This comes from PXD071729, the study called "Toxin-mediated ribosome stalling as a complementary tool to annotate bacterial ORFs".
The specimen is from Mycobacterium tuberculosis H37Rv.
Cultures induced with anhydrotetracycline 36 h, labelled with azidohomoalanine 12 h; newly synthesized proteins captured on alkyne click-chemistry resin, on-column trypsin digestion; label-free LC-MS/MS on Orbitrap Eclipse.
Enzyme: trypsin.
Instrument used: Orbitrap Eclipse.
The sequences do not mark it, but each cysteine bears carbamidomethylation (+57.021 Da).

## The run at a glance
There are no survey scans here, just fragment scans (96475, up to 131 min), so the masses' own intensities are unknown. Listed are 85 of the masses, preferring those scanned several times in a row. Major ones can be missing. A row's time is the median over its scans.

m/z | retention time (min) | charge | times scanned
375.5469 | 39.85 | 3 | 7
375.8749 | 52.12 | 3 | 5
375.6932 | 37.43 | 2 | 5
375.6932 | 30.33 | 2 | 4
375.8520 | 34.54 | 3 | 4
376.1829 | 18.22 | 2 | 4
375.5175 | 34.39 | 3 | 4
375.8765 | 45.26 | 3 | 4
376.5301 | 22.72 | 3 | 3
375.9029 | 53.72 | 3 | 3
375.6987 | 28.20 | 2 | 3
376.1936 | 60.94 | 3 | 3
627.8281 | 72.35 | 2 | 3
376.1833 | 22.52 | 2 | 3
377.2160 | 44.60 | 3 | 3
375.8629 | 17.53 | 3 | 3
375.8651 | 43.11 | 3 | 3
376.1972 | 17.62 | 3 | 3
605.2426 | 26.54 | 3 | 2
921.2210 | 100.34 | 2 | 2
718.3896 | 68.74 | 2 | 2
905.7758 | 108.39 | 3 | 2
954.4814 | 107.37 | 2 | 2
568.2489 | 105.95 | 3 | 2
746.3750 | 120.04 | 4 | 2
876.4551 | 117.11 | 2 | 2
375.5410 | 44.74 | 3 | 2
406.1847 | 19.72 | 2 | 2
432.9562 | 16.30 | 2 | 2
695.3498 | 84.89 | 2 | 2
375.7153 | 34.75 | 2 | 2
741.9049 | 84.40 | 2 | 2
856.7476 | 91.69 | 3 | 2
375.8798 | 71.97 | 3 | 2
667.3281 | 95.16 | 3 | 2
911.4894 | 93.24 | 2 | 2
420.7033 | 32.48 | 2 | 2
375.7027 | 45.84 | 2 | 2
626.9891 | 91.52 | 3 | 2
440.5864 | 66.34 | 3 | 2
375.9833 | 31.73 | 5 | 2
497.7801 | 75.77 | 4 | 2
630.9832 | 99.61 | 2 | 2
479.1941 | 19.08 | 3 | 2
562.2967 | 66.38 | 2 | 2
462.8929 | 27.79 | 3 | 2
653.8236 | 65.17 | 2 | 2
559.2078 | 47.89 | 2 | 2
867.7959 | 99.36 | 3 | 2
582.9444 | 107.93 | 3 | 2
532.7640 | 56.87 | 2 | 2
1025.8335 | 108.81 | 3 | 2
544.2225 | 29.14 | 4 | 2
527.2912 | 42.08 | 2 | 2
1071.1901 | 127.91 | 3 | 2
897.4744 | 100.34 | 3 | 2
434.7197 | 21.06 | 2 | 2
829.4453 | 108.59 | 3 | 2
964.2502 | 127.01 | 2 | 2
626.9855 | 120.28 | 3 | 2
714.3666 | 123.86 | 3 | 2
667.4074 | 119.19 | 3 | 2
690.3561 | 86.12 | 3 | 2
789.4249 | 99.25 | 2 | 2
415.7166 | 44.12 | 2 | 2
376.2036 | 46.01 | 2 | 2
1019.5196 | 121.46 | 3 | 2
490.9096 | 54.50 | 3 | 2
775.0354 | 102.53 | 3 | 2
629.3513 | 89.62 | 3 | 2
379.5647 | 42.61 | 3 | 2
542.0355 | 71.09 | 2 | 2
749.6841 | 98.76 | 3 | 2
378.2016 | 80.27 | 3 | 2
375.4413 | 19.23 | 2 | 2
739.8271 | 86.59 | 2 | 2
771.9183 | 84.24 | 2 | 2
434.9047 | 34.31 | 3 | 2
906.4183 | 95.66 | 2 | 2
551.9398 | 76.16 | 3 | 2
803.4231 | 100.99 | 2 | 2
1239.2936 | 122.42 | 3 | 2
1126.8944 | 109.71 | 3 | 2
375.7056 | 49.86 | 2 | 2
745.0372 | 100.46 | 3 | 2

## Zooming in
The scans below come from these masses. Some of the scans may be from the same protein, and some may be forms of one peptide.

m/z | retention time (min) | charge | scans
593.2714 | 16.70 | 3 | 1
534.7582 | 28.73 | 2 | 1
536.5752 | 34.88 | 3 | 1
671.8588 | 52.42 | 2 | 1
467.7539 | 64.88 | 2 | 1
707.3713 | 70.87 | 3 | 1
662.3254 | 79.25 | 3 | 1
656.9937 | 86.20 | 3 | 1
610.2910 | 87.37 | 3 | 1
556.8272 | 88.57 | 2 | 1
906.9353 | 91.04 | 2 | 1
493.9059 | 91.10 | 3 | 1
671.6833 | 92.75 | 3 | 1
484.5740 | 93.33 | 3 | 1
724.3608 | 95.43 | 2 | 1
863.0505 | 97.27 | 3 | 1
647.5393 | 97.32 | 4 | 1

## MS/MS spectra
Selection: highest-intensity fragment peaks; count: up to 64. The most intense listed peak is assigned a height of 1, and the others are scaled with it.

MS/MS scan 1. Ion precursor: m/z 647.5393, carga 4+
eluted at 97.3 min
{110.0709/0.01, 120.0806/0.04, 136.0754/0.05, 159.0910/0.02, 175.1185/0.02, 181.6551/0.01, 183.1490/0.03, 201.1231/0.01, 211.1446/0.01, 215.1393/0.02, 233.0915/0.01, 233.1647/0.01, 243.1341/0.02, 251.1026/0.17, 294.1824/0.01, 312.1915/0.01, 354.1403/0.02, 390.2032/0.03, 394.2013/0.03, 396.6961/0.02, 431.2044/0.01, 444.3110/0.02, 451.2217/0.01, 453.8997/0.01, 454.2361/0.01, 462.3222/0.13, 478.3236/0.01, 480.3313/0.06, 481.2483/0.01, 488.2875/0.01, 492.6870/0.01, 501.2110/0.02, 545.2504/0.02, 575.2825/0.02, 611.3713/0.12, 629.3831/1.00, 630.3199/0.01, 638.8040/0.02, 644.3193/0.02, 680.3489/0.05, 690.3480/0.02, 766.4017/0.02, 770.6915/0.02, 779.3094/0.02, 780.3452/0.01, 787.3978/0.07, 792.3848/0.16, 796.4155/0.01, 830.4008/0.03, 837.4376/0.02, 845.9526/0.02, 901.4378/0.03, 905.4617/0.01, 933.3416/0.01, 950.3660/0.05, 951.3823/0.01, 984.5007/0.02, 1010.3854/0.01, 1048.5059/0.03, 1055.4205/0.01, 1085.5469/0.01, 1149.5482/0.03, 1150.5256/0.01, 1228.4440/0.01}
Peak labels: [(431.2044, "y3"), (545.2504, "y4"), (644.3193, "y5"), (830.4008, "y6"), (901.4378, "y7"), (451.2217, "y7++"), (1048.5059, "y8"), (1149.5482, "y9"), (575.2825, "y9++"), (680.3489, "y11++"), (453.8997, "y11+++"), (779.3094, "b6"), (1228.4440, "b10"), (766.4017, "y6-CH4SO"), (837.4376, "y7-CH4SO"), (984.5007, "y8-CH4SO"), (1085.5469, "y9-CH4SO"), (251.1026, "a2"), (294.1824, "int(PLT-H2O)"), (312.1915, "int(PLT)"), (354.1403, "int(SEH)"), (501.2110, "int(SEHF)"), (110.0709, "immonium H"), (120.0806, "immonium F"), (136.0754, "immonium Y"), (159.0910, "immonium W"), (454.2361, "y11+++ 13C")]
Proposed peptide: DYSEHFYNGDPLTFAWVNHM[Oxidation]K
Estimated probability: 90%
Lower-ranked matches: -

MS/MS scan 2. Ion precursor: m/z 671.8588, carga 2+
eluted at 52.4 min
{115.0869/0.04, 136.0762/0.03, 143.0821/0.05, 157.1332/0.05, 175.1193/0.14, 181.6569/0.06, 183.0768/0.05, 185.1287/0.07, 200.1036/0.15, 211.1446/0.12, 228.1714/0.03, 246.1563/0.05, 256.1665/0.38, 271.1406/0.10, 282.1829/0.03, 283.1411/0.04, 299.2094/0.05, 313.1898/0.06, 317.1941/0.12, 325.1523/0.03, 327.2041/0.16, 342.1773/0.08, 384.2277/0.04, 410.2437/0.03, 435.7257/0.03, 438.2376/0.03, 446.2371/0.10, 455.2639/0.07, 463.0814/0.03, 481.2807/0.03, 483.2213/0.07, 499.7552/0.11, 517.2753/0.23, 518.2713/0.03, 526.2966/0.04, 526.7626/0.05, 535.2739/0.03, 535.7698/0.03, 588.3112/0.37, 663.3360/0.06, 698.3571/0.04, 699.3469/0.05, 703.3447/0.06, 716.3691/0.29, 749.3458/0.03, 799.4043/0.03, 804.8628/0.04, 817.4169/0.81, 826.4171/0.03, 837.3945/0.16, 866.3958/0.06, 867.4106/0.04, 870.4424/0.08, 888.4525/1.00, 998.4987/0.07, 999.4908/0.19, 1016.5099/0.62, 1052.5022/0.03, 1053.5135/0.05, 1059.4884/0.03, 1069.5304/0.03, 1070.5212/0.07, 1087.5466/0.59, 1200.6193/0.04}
Peak labels: [(175.1193, "y1"), (246.1563, "y2"), (317.1941, "y3"), (446.2371, "y4"), (517.2753, "y5"), (588.3112, "y6"), (716.3691, "y7"), (817.4169, "y8"), (888.4525, "y9"), (1016.5099, "y10"), (1087.5466, "y11"), (1200.6193, "y12"), (143.0821, "b2"), (256.1665, "b3"), (327.2041, "b4"), (455.2639, "b5"), (526.2966, "b6"), (698.3571, "y7-H2O"), (699.3469, "y7-NH3"), (799.4043, "y8-H2O"), (870.4424, "y9-H2O"), (435.7257, "y9-H2O++"), (998.4987, "y10-H2O"), (999.4908, "y10-NH3"), (499.7552, "y10-H2O++"), (1069.5304, "y11-H2O"), (1070.5212, "y11-NH3"), (535.2739, "y11-H2O++"), (535.7698, "y11-NH3++"), (438.2376, "b5-NH3"), (115.0869, "a2"), (228.1714, "a3"), (299.2094, "a4"), (663.3360, "precursor-NH3++"), (157.1332, "int(AI-CO)"), (185.1287, "int(AI)"), (200.1036, "int(AQ)"), (271.1406, "int(AQA)"), (313.1898, "int(IAQ)"), (384.2277, "int(AIAQ)")]
Proposed peptide: AAIAQATQAAEAAR
Estimated probability: 99%
Lower-ranked matches: -

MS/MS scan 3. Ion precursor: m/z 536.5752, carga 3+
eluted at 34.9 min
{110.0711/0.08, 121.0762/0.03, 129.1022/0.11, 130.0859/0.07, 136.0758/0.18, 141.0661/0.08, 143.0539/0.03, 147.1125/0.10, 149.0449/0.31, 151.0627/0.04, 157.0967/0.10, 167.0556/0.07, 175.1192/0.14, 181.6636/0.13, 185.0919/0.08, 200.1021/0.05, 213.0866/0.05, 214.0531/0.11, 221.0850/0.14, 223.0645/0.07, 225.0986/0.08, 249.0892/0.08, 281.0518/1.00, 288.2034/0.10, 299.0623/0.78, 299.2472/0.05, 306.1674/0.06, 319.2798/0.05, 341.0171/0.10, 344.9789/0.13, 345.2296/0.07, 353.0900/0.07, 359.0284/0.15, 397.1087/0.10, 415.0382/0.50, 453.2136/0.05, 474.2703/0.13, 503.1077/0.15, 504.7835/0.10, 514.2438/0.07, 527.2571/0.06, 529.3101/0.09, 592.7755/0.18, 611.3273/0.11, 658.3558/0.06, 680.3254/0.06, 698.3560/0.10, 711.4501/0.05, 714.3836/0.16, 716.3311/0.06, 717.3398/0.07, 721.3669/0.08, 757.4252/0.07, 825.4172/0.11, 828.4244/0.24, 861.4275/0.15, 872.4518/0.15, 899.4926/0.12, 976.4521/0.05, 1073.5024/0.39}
Peak labels: [(175.1192, "y1"), (345.2296, "y3"), (474.2703, "y4"), (611.3273, "y5"), (306.1674, "y5++"), (698.3560, "y6"), (861.4275, "y7"), (976.4521, "y8"), (1073.5024, "y9"), (680.3254, "y12++"), (249.0892, "b2"), (592.7755, "y10-NH3++"), (185.0919, "b2-CH4SO"), (453.2136, "int(SHEV)"), (110.0711, "immonium H"), (136.0758, "immonium Y")]
Proposed peptide: TM[Oxidation]GTQPDYSHEVAR
Estimated probability: 99%
Lower-ranked matches: -

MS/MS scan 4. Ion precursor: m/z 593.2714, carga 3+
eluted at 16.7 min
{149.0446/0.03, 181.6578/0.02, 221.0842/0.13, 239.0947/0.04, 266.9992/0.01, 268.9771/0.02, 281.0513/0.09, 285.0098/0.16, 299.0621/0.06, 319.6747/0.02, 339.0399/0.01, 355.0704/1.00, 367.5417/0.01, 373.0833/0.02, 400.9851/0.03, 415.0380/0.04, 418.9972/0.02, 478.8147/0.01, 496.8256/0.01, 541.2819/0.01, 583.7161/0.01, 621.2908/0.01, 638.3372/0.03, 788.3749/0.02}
Peak labels: [(541.2819, "y5"), (638.3372, "y6"), (319.6747, "y6++"), (788.3749, "y17++")]
Proposed peptide: SDAGQTGHGANGSPAGTHR
Estimated probability: 60%
Lower-ranked matches: -

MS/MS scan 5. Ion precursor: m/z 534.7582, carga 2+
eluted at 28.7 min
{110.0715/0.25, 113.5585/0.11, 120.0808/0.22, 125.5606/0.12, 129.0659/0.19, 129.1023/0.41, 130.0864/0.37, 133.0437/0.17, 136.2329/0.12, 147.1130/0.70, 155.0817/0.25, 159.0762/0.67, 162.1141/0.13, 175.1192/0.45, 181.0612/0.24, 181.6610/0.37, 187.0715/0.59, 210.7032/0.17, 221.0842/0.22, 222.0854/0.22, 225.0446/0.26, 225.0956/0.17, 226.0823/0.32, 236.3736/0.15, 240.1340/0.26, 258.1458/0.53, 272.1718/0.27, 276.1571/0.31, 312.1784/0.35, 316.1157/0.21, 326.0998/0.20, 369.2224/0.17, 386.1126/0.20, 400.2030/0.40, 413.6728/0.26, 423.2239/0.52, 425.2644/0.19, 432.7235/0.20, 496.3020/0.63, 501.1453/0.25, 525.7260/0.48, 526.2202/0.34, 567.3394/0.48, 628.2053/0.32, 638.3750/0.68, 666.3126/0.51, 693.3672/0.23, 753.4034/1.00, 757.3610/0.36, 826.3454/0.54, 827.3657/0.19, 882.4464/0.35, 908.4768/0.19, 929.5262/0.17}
Peak labels: [(175.1192, "y1"), (312.1784, "y2"), (425.2644, "y3"), (496.3020, "y4"), (567.3394, "y5"), (638.3750, "y6"), (753.4034, "y7"), (882.4464, "y8"), (187.0715, "b2"), (316.1157, "b3"), (432.7235, "y8-H2O++"), (159.0762, "a2"), (110.0715, "immonium H")]
Proposed peptide: DAEDAAAIHR
Estimated probability: 99%
Lower-ranked matches: -

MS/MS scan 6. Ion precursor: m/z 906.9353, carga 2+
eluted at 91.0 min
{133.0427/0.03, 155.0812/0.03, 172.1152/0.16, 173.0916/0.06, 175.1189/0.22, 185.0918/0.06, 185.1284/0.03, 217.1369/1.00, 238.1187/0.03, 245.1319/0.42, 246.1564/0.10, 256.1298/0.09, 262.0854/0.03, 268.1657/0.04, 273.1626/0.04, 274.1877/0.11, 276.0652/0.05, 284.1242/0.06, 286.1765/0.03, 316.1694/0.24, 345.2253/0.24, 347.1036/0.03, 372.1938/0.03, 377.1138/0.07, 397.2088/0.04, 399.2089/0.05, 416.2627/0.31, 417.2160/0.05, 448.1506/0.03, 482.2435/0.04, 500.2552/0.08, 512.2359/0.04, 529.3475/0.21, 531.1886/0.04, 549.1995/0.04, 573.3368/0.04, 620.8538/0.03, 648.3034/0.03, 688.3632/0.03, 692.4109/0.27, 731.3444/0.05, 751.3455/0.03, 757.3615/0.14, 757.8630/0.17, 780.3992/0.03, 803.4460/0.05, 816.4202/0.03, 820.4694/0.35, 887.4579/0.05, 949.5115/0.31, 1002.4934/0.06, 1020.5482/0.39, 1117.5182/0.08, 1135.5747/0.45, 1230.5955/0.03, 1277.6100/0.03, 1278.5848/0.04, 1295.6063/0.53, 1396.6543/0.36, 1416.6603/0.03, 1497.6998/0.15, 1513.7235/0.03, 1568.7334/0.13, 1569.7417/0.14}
Peak labels: [(175.1189, "y1"), (274.1877, "y2"), (345.2253, "y3"), (416.2627, "y4"), (529.3475, "y5"), (692.4109, "y6"), (820.4694, "y7"), (949.5115, "y8"), (1020.5482, "y9"), (1135.5747, "y10"), (1295.6063, "y11"), (648.3034, "y11++"), (1396.6543, "y12"), (1497.6998, "y13"), (1568.7334, "y14"), (245.1319, "b2"), (316.1694, "b3"), (417.2160, "b4"), (803.4460, "y7-NH3"), (1278.5848, "y11-NH3"), (399.2089, "b4-H2O"), (500.2552, "b5-H2O"), (217.1369, "a2"), (155.0812, "int(AT-H2O)"), (173.0916, "int(AT)"), (185.1284, "int(IA)"), (262.0854, "int(TC)"), (268.1657, "int(IAT-H2O)"), (276.0652, "int(CD)"), (286.1765, "int(IAT)"), (347.1036, "int(CDA)"), (377.1138, "int(TCD)"), (448.1506, "int(TCDA)"), (133.0427, "immonium C(cam)"), (1569.7417, "y14 13C")]
Proposed peptide: MIATTCDAEQYLAAVR
Estimated probability: 99%
Lower-ranked matches: -

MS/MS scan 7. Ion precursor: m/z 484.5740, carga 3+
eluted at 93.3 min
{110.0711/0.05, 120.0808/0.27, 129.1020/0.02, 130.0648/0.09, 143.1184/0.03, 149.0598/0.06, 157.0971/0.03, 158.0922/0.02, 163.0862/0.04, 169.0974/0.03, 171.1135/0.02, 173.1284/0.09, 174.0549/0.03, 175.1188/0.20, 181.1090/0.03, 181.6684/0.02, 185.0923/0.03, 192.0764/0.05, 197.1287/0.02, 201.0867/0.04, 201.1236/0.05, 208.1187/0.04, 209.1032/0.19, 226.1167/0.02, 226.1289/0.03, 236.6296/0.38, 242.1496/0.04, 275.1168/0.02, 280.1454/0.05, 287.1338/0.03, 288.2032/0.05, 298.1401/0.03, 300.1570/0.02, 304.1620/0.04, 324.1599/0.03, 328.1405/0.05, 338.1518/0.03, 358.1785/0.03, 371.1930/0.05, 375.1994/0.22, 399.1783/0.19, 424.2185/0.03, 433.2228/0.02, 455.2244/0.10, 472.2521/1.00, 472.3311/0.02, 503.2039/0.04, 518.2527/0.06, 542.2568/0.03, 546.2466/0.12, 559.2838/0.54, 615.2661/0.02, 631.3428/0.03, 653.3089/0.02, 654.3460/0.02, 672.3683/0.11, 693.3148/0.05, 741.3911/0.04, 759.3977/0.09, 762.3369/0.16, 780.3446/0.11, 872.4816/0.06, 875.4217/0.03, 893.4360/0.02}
Peak labels: [(175.1188, "y1"), (304.1620, "y2"), (375.1994, "y3"), (472.2521, "y4"), (236.6296, "y4++"), (559.2838, "y5"), (280.1454, "y5++"), (672.3683, "y6"), (759.3977, "y7"), (209.1032, "b2"), (399.1783, "b3"), (546.2466, "b4"), (693.3148, "b5"), (780.3446, "b6"), (893.4360, "b7"), (158.0922, "y1-NH3"), (287.1338, "y2-NH3"), (455.2244, "y4-NH3"), (542.2568, "y5-NH3"), (741.3911, "y7-H2O"), (338.1518, "b5-H2O++"), (762.3369, "b6-H2O"), (875.4217, "b7-H2O"), (181.1090, "a2"), (518.2527, "a4"), (157.0971, "int(SP-CO)"), (169.0974, "int(PA)"), (173.1284, "int(SL-CO)"), (185.0923, "int(SP)"), (201.0867, "int(AE)"), (201.1236, "int(SL)"), (298.1401, "int(PAE)"), (328.1405, "int(HW[Trp->Kynurenin])"), (110.0711, "immonium H"), (120.0808, "immonium F")]
Proposed peptide: AHW[Trp->Kynurenin]FFSLSPAER
Estimated probability: 90%
Lower-ranked matches: -

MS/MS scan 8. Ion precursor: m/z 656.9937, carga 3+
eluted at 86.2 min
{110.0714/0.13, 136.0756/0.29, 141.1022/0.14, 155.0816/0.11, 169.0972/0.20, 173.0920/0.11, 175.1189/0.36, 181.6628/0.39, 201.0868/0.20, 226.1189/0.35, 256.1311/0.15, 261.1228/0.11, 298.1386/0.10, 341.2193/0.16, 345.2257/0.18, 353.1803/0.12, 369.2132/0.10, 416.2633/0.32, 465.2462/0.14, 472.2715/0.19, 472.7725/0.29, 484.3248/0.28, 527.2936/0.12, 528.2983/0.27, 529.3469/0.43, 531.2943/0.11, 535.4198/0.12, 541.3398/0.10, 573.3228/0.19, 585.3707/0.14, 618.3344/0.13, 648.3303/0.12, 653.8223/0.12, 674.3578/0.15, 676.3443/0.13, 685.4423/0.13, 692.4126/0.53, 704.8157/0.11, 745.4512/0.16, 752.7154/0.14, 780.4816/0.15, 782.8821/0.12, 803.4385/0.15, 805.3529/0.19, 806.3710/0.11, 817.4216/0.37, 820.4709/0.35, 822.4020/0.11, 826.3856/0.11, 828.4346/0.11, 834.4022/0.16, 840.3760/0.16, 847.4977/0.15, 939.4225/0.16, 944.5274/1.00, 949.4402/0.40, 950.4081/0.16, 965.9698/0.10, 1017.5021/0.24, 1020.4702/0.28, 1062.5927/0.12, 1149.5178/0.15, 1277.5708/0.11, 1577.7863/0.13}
Relative to scan 6, this peptide measures about 156.10 Da heavier. Shared peaks include that scan's y1, y3, y4, y5, y6 and y7. Shifted by that mass: scan 6's b3 to 472.2715 (b4 here), b4 to 573.3228 (b5 here).
Peak labels: [(175.1189, "y1"), (345.2257, "y3"), (416.2633, "y4"), (529.3469, "y5"), (692.4126, "y6"), (820.4709, "y7"), (472.2715, "b4"), (573.3228, "b5"), (674.3578, "b6"), (834.4022, "b7"), (949.4402, "b8"), (1020.4702, "b9"), (1149.5178, "b10"), (1277.5708, "b11"), (803.4385, "y7-NH3"), (136.0756, "immonium Y")]
Proposed peptide: RMIATTCDAEQYLAAVR
Estimated probability: 99%
Lower-ranked matches: -

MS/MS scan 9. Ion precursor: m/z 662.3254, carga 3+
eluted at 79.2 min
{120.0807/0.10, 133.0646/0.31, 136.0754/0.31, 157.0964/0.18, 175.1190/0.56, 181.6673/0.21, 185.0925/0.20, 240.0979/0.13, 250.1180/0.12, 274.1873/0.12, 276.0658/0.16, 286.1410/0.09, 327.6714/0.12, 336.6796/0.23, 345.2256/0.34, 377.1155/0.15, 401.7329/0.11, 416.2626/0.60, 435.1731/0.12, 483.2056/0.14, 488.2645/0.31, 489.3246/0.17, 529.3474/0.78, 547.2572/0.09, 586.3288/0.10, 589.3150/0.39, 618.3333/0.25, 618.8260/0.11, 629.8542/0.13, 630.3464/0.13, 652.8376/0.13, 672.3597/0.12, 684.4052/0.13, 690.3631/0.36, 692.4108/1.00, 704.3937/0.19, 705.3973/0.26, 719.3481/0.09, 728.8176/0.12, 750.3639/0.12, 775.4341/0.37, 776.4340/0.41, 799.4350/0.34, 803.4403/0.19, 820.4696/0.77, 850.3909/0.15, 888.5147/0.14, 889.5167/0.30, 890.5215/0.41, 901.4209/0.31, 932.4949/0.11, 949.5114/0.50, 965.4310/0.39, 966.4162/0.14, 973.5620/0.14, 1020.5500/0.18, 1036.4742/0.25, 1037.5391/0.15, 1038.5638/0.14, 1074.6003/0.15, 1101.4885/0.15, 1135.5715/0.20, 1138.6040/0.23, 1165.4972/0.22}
Relative to scan 8, the neutral mass is about 16.00 Da heavier. Recurring here: that scan's y1, y3, y4, y5, y6 and y7. Shifted by that mass: that scan's b4 to 488.2645, b5 to 589.3150, b6 to 690.3631, b7 to 850.3909, b8 to 965.4310.
Peak labels: [(175.1190, "y1"), (274.1873, "y2"), (345.2256, "y3"), (416.2626, "y4"), (529.3474, "y5"), (692.4108, "y6"), (820.4696, "y7"), (949.5114, "y8"), (1020.5500, "y9"), (1135.5715, "y10"), (488.2645, "b4"), (589.3150, "b5"), (690.3631, "b6"), (850.3909, "b7"), (965.4310, "b8"), (1165.4972, "b10"), (728.8176, "b12++"), (803.4403, "y7-NH3"), (932.4949, "y8-NH3"), (672.3597, "b6-H2O"), (336.6796, "b6-H2O++"), (901.4209, "b8-CH4SO"), (276.0658, "int(CD)"), (377.1155, "int(TCD)"), (136.0754, "immonium Y")]
Proposed peptide: RM[Oxidation]IATTCDAEQYLAAVR
Estimated probability: 99%
Lower-ranked matches: -

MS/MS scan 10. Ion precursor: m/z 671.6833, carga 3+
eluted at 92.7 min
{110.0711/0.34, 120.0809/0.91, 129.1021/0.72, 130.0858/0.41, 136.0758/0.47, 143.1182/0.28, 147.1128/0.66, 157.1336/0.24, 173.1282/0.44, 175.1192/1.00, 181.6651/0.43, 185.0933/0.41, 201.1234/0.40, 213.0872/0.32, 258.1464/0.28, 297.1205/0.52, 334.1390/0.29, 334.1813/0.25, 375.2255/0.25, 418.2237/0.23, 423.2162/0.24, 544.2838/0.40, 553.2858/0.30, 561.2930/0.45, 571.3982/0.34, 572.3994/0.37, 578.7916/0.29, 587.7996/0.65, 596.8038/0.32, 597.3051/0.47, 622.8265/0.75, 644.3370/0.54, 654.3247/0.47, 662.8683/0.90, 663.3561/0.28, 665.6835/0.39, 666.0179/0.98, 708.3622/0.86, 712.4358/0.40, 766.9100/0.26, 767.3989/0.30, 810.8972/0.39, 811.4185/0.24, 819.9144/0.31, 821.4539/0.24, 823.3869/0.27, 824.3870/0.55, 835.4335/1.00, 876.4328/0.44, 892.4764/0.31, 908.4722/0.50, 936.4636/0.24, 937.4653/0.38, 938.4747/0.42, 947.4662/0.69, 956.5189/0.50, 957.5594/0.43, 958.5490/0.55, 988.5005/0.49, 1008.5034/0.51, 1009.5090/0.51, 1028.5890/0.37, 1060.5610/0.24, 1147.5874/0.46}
Peak labels: [(147.1128, "y1"), (375.2255, "y3"), (561.2930, "y5"), (708.3622, "y6"), (821.4539, "y7"), (908.4722, "y8"), (766.9100, "y13++"), (835.4335, "y14++"), (553.2858, "b9++"), (596.8038, "b10++"), (819.9144, "b14++"), (129.1021, "y1-H2O"), (130.0858, "y1-NH3"), (258.1464, "y2-H2O"), (213.0872, "b2-H2O"), (423.2162, "b7-H2O++"), (544.2838, "b9-H2O++"), (587.7996, "b10-H2O++"), (644.3370, "b11-H2O++"), (810.8972, "b14-H2O++"), (665.6835, "precursor-H2O+++"), (666.0179, "precursor-NH3+++"), (334.1390, "int(FAD)"), (110.0711, "immonium H"), (120.0809, "immonium F"), (597.3051, "b10++ 13C")]
Proposed peptide: ETLHRPELESIFADVEK
Estimated probability: 99%
Lower-ranked matches: -

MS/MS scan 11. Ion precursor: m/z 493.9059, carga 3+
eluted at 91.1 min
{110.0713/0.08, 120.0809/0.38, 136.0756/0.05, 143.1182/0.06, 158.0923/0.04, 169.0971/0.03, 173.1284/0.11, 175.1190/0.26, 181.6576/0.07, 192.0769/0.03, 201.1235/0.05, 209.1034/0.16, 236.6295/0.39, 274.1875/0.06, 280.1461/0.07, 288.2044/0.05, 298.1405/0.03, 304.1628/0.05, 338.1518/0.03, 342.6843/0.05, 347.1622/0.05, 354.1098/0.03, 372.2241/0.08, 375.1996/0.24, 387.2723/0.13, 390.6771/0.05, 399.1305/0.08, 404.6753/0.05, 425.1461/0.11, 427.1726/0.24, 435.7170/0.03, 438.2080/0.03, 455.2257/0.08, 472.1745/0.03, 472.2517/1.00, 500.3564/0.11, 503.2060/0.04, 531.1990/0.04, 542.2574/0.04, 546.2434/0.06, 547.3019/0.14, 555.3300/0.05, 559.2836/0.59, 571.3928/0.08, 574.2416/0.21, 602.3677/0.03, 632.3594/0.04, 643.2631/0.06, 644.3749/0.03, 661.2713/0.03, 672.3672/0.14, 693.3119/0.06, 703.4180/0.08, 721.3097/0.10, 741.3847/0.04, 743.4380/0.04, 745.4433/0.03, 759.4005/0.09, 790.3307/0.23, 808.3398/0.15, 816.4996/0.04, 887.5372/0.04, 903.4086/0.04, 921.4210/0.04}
Compared with scan 7, this peptide measures about 28.00 Da heavier. Shared peaks include that scan's y2, y3, y4, y4++, y5, y5++, y6 and y7. Shifted by that mass: scan 7's b3 to 427.1726, b4 to 574.2416, b5 to 721.3097, b6 to 808.3398, b7 to 921.4210.
Peak labels: [(175.1190, "y1"), (304.1628, "y2"), (375.1996, "y3"), (472.2517, "y4"), (236.6295, "y4++"), (559.2836, "y5"), (280.1461, "y5++"), (672.3672, "y6"), (759.4005, "y7"), (209.1034, "b2"), (427.1726, "b3"), (574.2416, "b4"), (721.3097, "b5"), (808.3398, "b6"), (404.6753, "b6++"), (921.4210, "b7"), (158.0923, "y1-NH3"), (455.2257, "y4-NH3"), (542.2574, "y5-NH3"), (741.3847, "y7-H2O"), (790.3307, "b6-H2O"), (903.4086, "b7-H2O"), (546.2434, "a4"), (693.3119, "a5"), (169.0971, "int(PA)"), (173.1284, "int(SL-CO)"), (201.1235, "int(SL)"), (298.1405, "int(PAE)"), (503.2060, "int(HW[Dioxidation]F)"), (110.0713, "immonium H"), (120.0809, "immonium F")]
Proposed peptide: AHW[Dioxidation]FFSLSPAER
Estimated probability: 90%
Lower-ranked matches: -

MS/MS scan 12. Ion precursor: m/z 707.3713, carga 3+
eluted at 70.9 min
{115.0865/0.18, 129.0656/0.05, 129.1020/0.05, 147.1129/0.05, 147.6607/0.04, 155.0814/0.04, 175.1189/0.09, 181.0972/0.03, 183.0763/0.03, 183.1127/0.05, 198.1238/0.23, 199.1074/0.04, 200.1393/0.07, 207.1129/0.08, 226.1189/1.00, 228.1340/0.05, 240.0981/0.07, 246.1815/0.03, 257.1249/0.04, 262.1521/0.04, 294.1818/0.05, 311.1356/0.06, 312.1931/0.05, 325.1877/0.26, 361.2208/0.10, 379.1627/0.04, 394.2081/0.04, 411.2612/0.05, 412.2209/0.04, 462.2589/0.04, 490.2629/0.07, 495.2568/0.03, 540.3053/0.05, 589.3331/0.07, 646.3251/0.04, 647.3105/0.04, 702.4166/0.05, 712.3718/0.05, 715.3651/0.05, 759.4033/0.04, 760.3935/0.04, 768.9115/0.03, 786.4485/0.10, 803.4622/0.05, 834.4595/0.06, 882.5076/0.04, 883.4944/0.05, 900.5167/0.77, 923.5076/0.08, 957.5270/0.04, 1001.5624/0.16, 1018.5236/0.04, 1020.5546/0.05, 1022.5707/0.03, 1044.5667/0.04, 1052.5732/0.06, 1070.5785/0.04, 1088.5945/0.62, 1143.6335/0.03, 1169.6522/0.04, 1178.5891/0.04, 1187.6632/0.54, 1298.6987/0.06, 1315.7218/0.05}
Peak labels: [(147.1129, "y1"), (246.1815, "y2"), (646.3251, "y6"), (759.4033, "y7"), (1018.5236, "b10"), (129.1020, "y1-H2O")]
Proposed peptide: GYKPVDTSVAITQINGDNVK picked at isotope +1
Estimated probability: 35%
Lower-ranked matches: AGDFIDICNLKVANVTVDR [5%]
More than one peptide fits the precursor and some of the fragments.

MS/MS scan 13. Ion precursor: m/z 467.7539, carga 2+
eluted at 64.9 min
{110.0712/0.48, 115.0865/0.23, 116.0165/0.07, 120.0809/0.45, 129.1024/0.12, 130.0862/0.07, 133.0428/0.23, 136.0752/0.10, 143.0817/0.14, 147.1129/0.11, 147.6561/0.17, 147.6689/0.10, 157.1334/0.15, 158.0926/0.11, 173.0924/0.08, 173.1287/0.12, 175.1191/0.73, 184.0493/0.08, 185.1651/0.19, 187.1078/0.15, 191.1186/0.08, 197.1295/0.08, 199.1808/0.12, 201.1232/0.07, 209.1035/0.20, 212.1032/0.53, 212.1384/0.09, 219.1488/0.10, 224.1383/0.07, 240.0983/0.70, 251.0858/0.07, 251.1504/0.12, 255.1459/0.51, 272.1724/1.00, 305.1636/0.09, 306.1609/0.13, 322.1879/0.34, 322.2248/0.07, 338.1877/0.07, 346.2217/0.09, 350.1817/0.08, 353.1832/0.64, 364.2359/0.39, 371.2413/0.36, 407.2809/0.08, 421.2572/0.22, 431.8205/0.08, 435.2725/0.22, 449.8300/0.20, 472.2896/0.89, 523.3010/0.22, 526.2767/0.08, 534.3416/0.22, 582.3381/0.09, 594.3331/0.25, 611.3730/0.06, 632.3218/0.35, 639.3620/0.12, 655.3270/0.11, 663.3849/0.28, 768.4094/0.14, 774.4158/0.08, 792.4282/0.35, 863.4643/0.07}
Peak labels: [(175.1191, "y1"), (322.1879, "y2"), (421.2572, "y3"), (534.3416, "y4"), (663.3849, "y5"), (792.4282, "y6"), (863.4643, "y7"), (143.0817, "b2"), (158.0926, "y1-NH3"), (305.1636, "y2-NH3"), (774.4158, "y6-H2O"), (115.0865, "a2"), (120.0809, "immonium F")]
Proposed peptide: AAEELVFR
Estimated probability: 99%
Lower-ranked matches: -
Apparently also in the isolation window: LLHAFGECTVPR/3 at m/z 467.24, with y2 272.1724, b3 364.2359, y3 371.2413, b4 435.2725, y4 472.2896, b5 582.3381, y5 632.3218, b6 639.3620, b7 768.4094

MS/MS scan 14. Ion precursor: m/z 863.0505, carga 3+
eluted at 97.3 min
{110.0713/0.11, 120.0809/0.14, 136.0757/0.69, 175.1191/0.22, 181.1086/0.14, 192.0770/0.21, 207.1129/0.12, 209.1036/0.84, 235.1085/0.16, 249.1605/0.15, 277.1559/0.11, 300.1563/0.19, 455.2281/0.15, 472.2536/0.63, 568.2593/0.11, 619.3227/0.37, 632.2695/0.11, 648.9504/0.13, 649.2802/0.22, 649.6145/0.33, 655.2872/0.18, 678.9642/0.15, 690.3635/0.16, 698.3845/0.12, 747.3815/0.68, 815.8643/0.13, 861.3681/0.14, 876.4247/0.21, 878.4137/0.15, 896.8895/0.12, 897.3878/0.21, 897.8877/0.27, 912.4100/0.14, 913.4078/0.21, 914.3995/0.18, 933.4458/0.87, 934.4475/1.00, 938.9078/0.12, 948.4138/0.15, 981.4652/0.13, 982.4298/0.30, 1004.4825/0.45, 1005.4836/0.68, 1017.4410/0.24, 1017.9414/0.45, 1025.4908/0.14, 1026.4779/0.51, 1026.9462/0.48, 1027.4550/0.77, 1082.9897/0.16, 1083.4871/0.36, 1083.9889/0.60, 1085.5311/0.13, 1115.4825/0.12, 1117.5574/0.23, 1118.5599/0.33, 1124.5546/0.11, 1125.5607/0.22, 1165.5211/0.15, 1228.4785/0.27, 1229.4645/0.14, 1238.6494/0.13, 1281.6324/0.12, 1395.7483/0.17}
Peak labels: [(1228.4785, "b10"), (110.0713, "immonium H"), (120.0809, "immonium F"), (136.0757, "immonium Y")]
Proposed peptide: DYSEHFYNGDPLTFAWVNHM[Oxidation]K
Estimated probability: 60%
Lower-ranked matches: -
Apparently also in the isolation window: AHPDAELFVHPECGCATSALYLAGEGAFPAER/4 at m/z 861.65, with y1 175.1191, b2 209.1036, y4 472.2536, y5 619.3227, y7 747.3815, y8 876.4247, y9 933.4458, y10 1004.4825, y11 1117.5574

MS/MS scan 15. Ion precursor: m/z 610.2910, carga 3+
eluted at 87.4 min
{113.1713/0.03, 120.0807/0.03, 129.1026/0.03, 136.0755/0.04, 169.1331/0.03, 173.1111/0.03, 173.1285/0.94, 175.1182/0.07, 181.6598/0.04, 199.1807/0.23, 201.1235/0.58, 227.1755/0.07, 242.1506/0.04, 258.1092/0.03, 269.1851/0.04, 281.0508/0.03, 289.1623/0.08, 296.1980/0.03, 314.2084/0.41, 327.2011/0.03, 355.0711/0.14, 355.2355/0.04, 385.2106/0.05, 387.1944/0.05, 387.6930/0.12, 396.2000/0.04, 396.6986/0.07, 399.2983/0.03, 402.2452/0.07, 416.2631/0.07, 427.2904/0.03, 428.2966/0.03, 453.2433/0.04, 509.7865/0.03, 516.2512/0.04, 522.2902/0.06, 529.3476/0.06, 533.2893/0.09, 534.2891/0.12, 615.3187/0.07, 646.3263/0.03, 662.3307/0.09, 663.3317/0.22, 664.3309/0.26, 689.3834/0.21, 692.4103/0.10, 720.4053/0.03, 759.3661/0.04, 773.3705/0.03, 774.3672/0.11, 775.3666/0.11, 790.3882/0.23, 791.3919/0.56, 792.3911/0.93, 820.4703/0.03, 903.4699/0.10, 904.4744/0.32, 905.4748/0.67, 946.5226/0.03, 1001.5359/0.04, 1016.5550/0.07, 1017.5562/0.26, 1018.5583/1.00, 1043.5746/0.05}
Relative to scan 6, the neutral mass is about 16.00 Da heavier. Recurring here: that scan's y1, y4, y5, y6 and y7.
Peak labels: [(175.1182, "y1"), (416.2631, "y4"), (529.3476, "y5"), (692.4103, "y6"), (820.4703, "y7"), (516.2512, "b5-H2O"), (136.0755, "immonium Y")]
Proposed peptide: M[Oxidation]IATTCDAEQYLAAVR
Estimated probability: 90%
Lower-ranked matches: -
Apparently also in the isolation window: TVLIQEMINR/2 at m/z 608.84, with b2 201.1235, y2 289.1623, b3 314.2084, y3 402.2452, b4 427.2904, y4 533.2893, y5 662.3307, y6 790.3882, y7 903.4699, y8 1016.5550

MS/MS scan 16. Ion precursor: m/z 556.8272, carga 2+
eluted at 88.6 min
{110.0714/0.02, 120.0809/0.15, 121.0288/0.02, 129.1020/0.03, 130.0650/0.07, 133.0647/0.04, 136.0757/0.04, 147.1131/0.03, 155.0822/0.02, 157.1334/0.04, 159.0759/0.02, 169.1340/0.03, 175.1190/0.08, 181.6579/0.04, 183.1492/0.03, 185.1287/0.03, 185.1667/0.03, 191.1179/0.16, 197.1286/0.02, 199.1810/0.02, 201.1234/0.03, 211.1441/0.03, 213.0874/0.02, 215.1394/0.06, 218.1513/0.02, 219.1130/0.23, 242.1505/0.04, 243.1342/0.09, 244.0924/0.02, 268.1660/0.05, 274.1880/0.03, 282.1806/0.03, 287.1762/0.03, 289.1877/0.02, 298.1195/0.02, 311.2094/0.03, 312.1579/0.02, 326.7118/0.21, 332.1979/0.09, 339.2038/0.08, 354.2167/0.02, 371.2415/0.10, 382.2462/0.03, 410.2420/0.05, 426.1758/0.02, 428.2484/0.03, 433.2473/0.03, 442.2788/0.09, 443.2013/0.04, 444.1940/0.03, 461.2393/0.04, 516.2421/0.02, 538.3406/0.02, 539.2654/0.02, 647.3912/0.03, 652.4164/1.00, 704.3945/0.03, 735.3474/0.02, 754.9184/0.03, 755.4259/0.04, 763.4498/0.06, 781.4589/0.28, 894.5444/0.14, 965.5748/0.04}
Peak labels: [(175.1190, "y1"), (274.1880, "y2"), (371.2415, "y3"), (442.2788, "y4"), (652.4164, "y6"), (326.7118, "y6++"), (781.4589, "y7"), (894.5444, "y8"), (965.5748, "y9"), (219.1130, "b2"), (332.1979, "b3"), (461.2393, "b4"), (354.2167, "y3-NH3"), (538.3406, "y5-NH3"), (763.4498, "y7-H2O"), (191.1179, "a2"), (433.2473, "a4"), (157.1334, "int(AI-CO)"), (169.1340, "int(PV-CO)"), (183.1492, "int(PL-CO)"), (185.1287, "int(AI)"), (197.1286, "int(PV)"), (211.1441, "int(PL)"), (215.1394, "int(IE-CO)"), (243.1342, "int(IE)"), (268.1660, "int(APV)"), (282.1806, "int(PLA)"), (120.0809, "immonium F")]
Proposed peptide: FAIEPLAPVR
Estimated probability: 99%
Lower-ranked matches: -

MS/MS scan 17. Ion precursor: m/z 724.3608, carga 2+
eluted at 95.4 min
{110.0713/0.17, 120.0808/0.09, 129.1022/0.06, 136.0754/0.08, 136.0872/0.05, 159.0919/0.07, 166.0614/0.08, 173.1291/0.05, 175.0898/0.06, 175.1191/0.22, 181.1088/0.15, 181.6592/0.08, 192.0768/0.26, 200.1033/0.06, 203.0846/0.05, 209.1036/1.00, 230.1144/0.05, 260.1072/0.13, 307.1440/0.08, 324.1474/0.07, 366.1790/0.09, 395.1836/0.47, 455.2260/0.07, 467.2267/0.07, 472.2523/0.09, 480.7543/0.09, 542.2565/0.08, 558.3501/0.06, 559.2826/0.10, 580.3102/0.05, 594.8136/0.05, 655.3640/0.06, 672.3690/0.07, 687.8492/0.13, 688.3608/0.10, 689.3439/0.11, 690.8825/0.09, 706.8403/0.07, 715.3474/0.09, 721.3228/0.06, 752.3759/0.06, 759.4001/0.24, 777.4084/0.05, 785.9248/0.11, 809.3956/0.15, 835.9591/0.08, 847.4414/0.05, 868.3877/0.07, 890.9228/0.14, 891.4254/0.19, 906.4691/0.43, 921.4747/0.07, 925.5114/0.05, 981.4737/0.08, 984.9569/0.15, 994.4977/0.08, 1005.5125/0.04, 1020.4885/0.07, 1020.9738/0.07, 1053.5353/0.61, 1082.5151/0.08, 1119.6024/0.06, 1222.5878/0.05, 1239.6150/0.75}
Relative to scan 7, the neutral mass is about 3.99 Da lighter. The peaks in common include that scan's b2, y1, y4, y5, y6 and y7. Shifted by that mass: that scan's b3 to 395.1836, b4 to 542.2565.
Peak labels: [(175.1191, "y1"), (472.2523, "y4"), (559.2826, "y5"), (672.3690, "y6"), (759.4001, "y7"), (906.4691, "y8"), (1053.5353, "y9"), (1239.6150, "y10"), (209.1036, "b2"), (395.1836, "b3"), (542.2565, "b4"), (455.2260, "y4-NH3"), (1222.5878, "y10-NH3"), (181.1088, "a2"), (324.1474, "int(HW)"), (110.0713, "immonium H"), (120.0808, "immonium F"), (159.0919, "immonium W")]
Proposed peptide: AHWFFSLSPAER
Estimated probability: 99%
Lower-ranked matches: -

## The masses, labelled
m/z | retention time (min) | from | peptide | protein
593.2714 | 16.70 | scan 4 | SDAGQTGHGANGSPAGTHR (uncertain) | ftsH, if the peptide is right
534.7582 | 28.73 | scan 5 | DAEDAAAIHR | vapC15
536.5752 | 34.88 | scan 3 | TM[Oxidation]GTQPDYSHEVAR | ftsH
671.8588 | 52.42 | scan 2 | AAIAQATQAAEAAR | ftsH
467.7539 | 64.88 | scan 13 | AAEELVFR | ftsH
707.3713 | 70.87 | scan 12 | GYKPVDTSVAITQINGDNVK picked at isotope +1 (only a guess) | ftsH, if the peptide is right
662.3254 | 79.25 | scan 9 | RM[Oxidation]IATTCDAEQYLAAVR | Conserved protein (O53740)
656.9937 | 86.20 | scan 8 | RMIATTCDAEQYLAAVR | Conserved protein (O53740)
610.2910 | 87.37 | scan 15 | M[Oxidation]IATTCDAEQYLAAVR | Conserved protein (O53740)
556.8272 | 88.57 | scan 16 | FAIEPLAPVR | vapC15
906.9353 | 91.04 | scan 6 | MIATTCDAEQYLAAVR | Conserved protein (O53740)
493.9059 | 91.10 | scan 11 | AHW[Dioxidation]FFSLSPAER | Conserved protein (O53740)
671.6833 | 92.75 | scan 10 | ETLHRPELESIFADVEK | ftsH
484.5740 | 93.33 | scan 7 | AHW[Trp->Kynurenin]FFSLSPAER | Conserved protein (O53740)
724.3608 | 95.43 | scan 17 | AHWFFSLSPAER | Conserved protein (O53740)
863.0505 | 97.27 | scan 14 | DYSEHFYNGDPLTFAWVNHM[Oxidation]K (uncertain) | Conserved protein (O53740), if the peptide is right
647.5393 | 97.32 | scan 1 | DYSEHFYNGDPLTFAWVNHM[Oxidation]K | Conserved protein (O53740)

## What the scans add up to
- Scans 1, 6, 7, 8, 9, 11, 15 and 17: 4 peptides of Conserved protein (Rv0455c, O53740). These scans cover residues 41-57, 85-96 and 98-118 of its 148 residues. Scan 14 may belong here too.
- Scans 2, 3, 10 and 13: 4 peptides of ATP-dependent zinc metalloprotease FtsH (ftsH, P9WQN3). These scans cover residues 485-492, 539-552, 591-607 and 653-666 of its 760 residues. Scans 4 and 12 may belong here too.
- Scans 5 and 16: 2 peptides of Ribonuclease VapC15 (vapC15, P9WF97). These scans cover residues 63-82 of its 132 residues.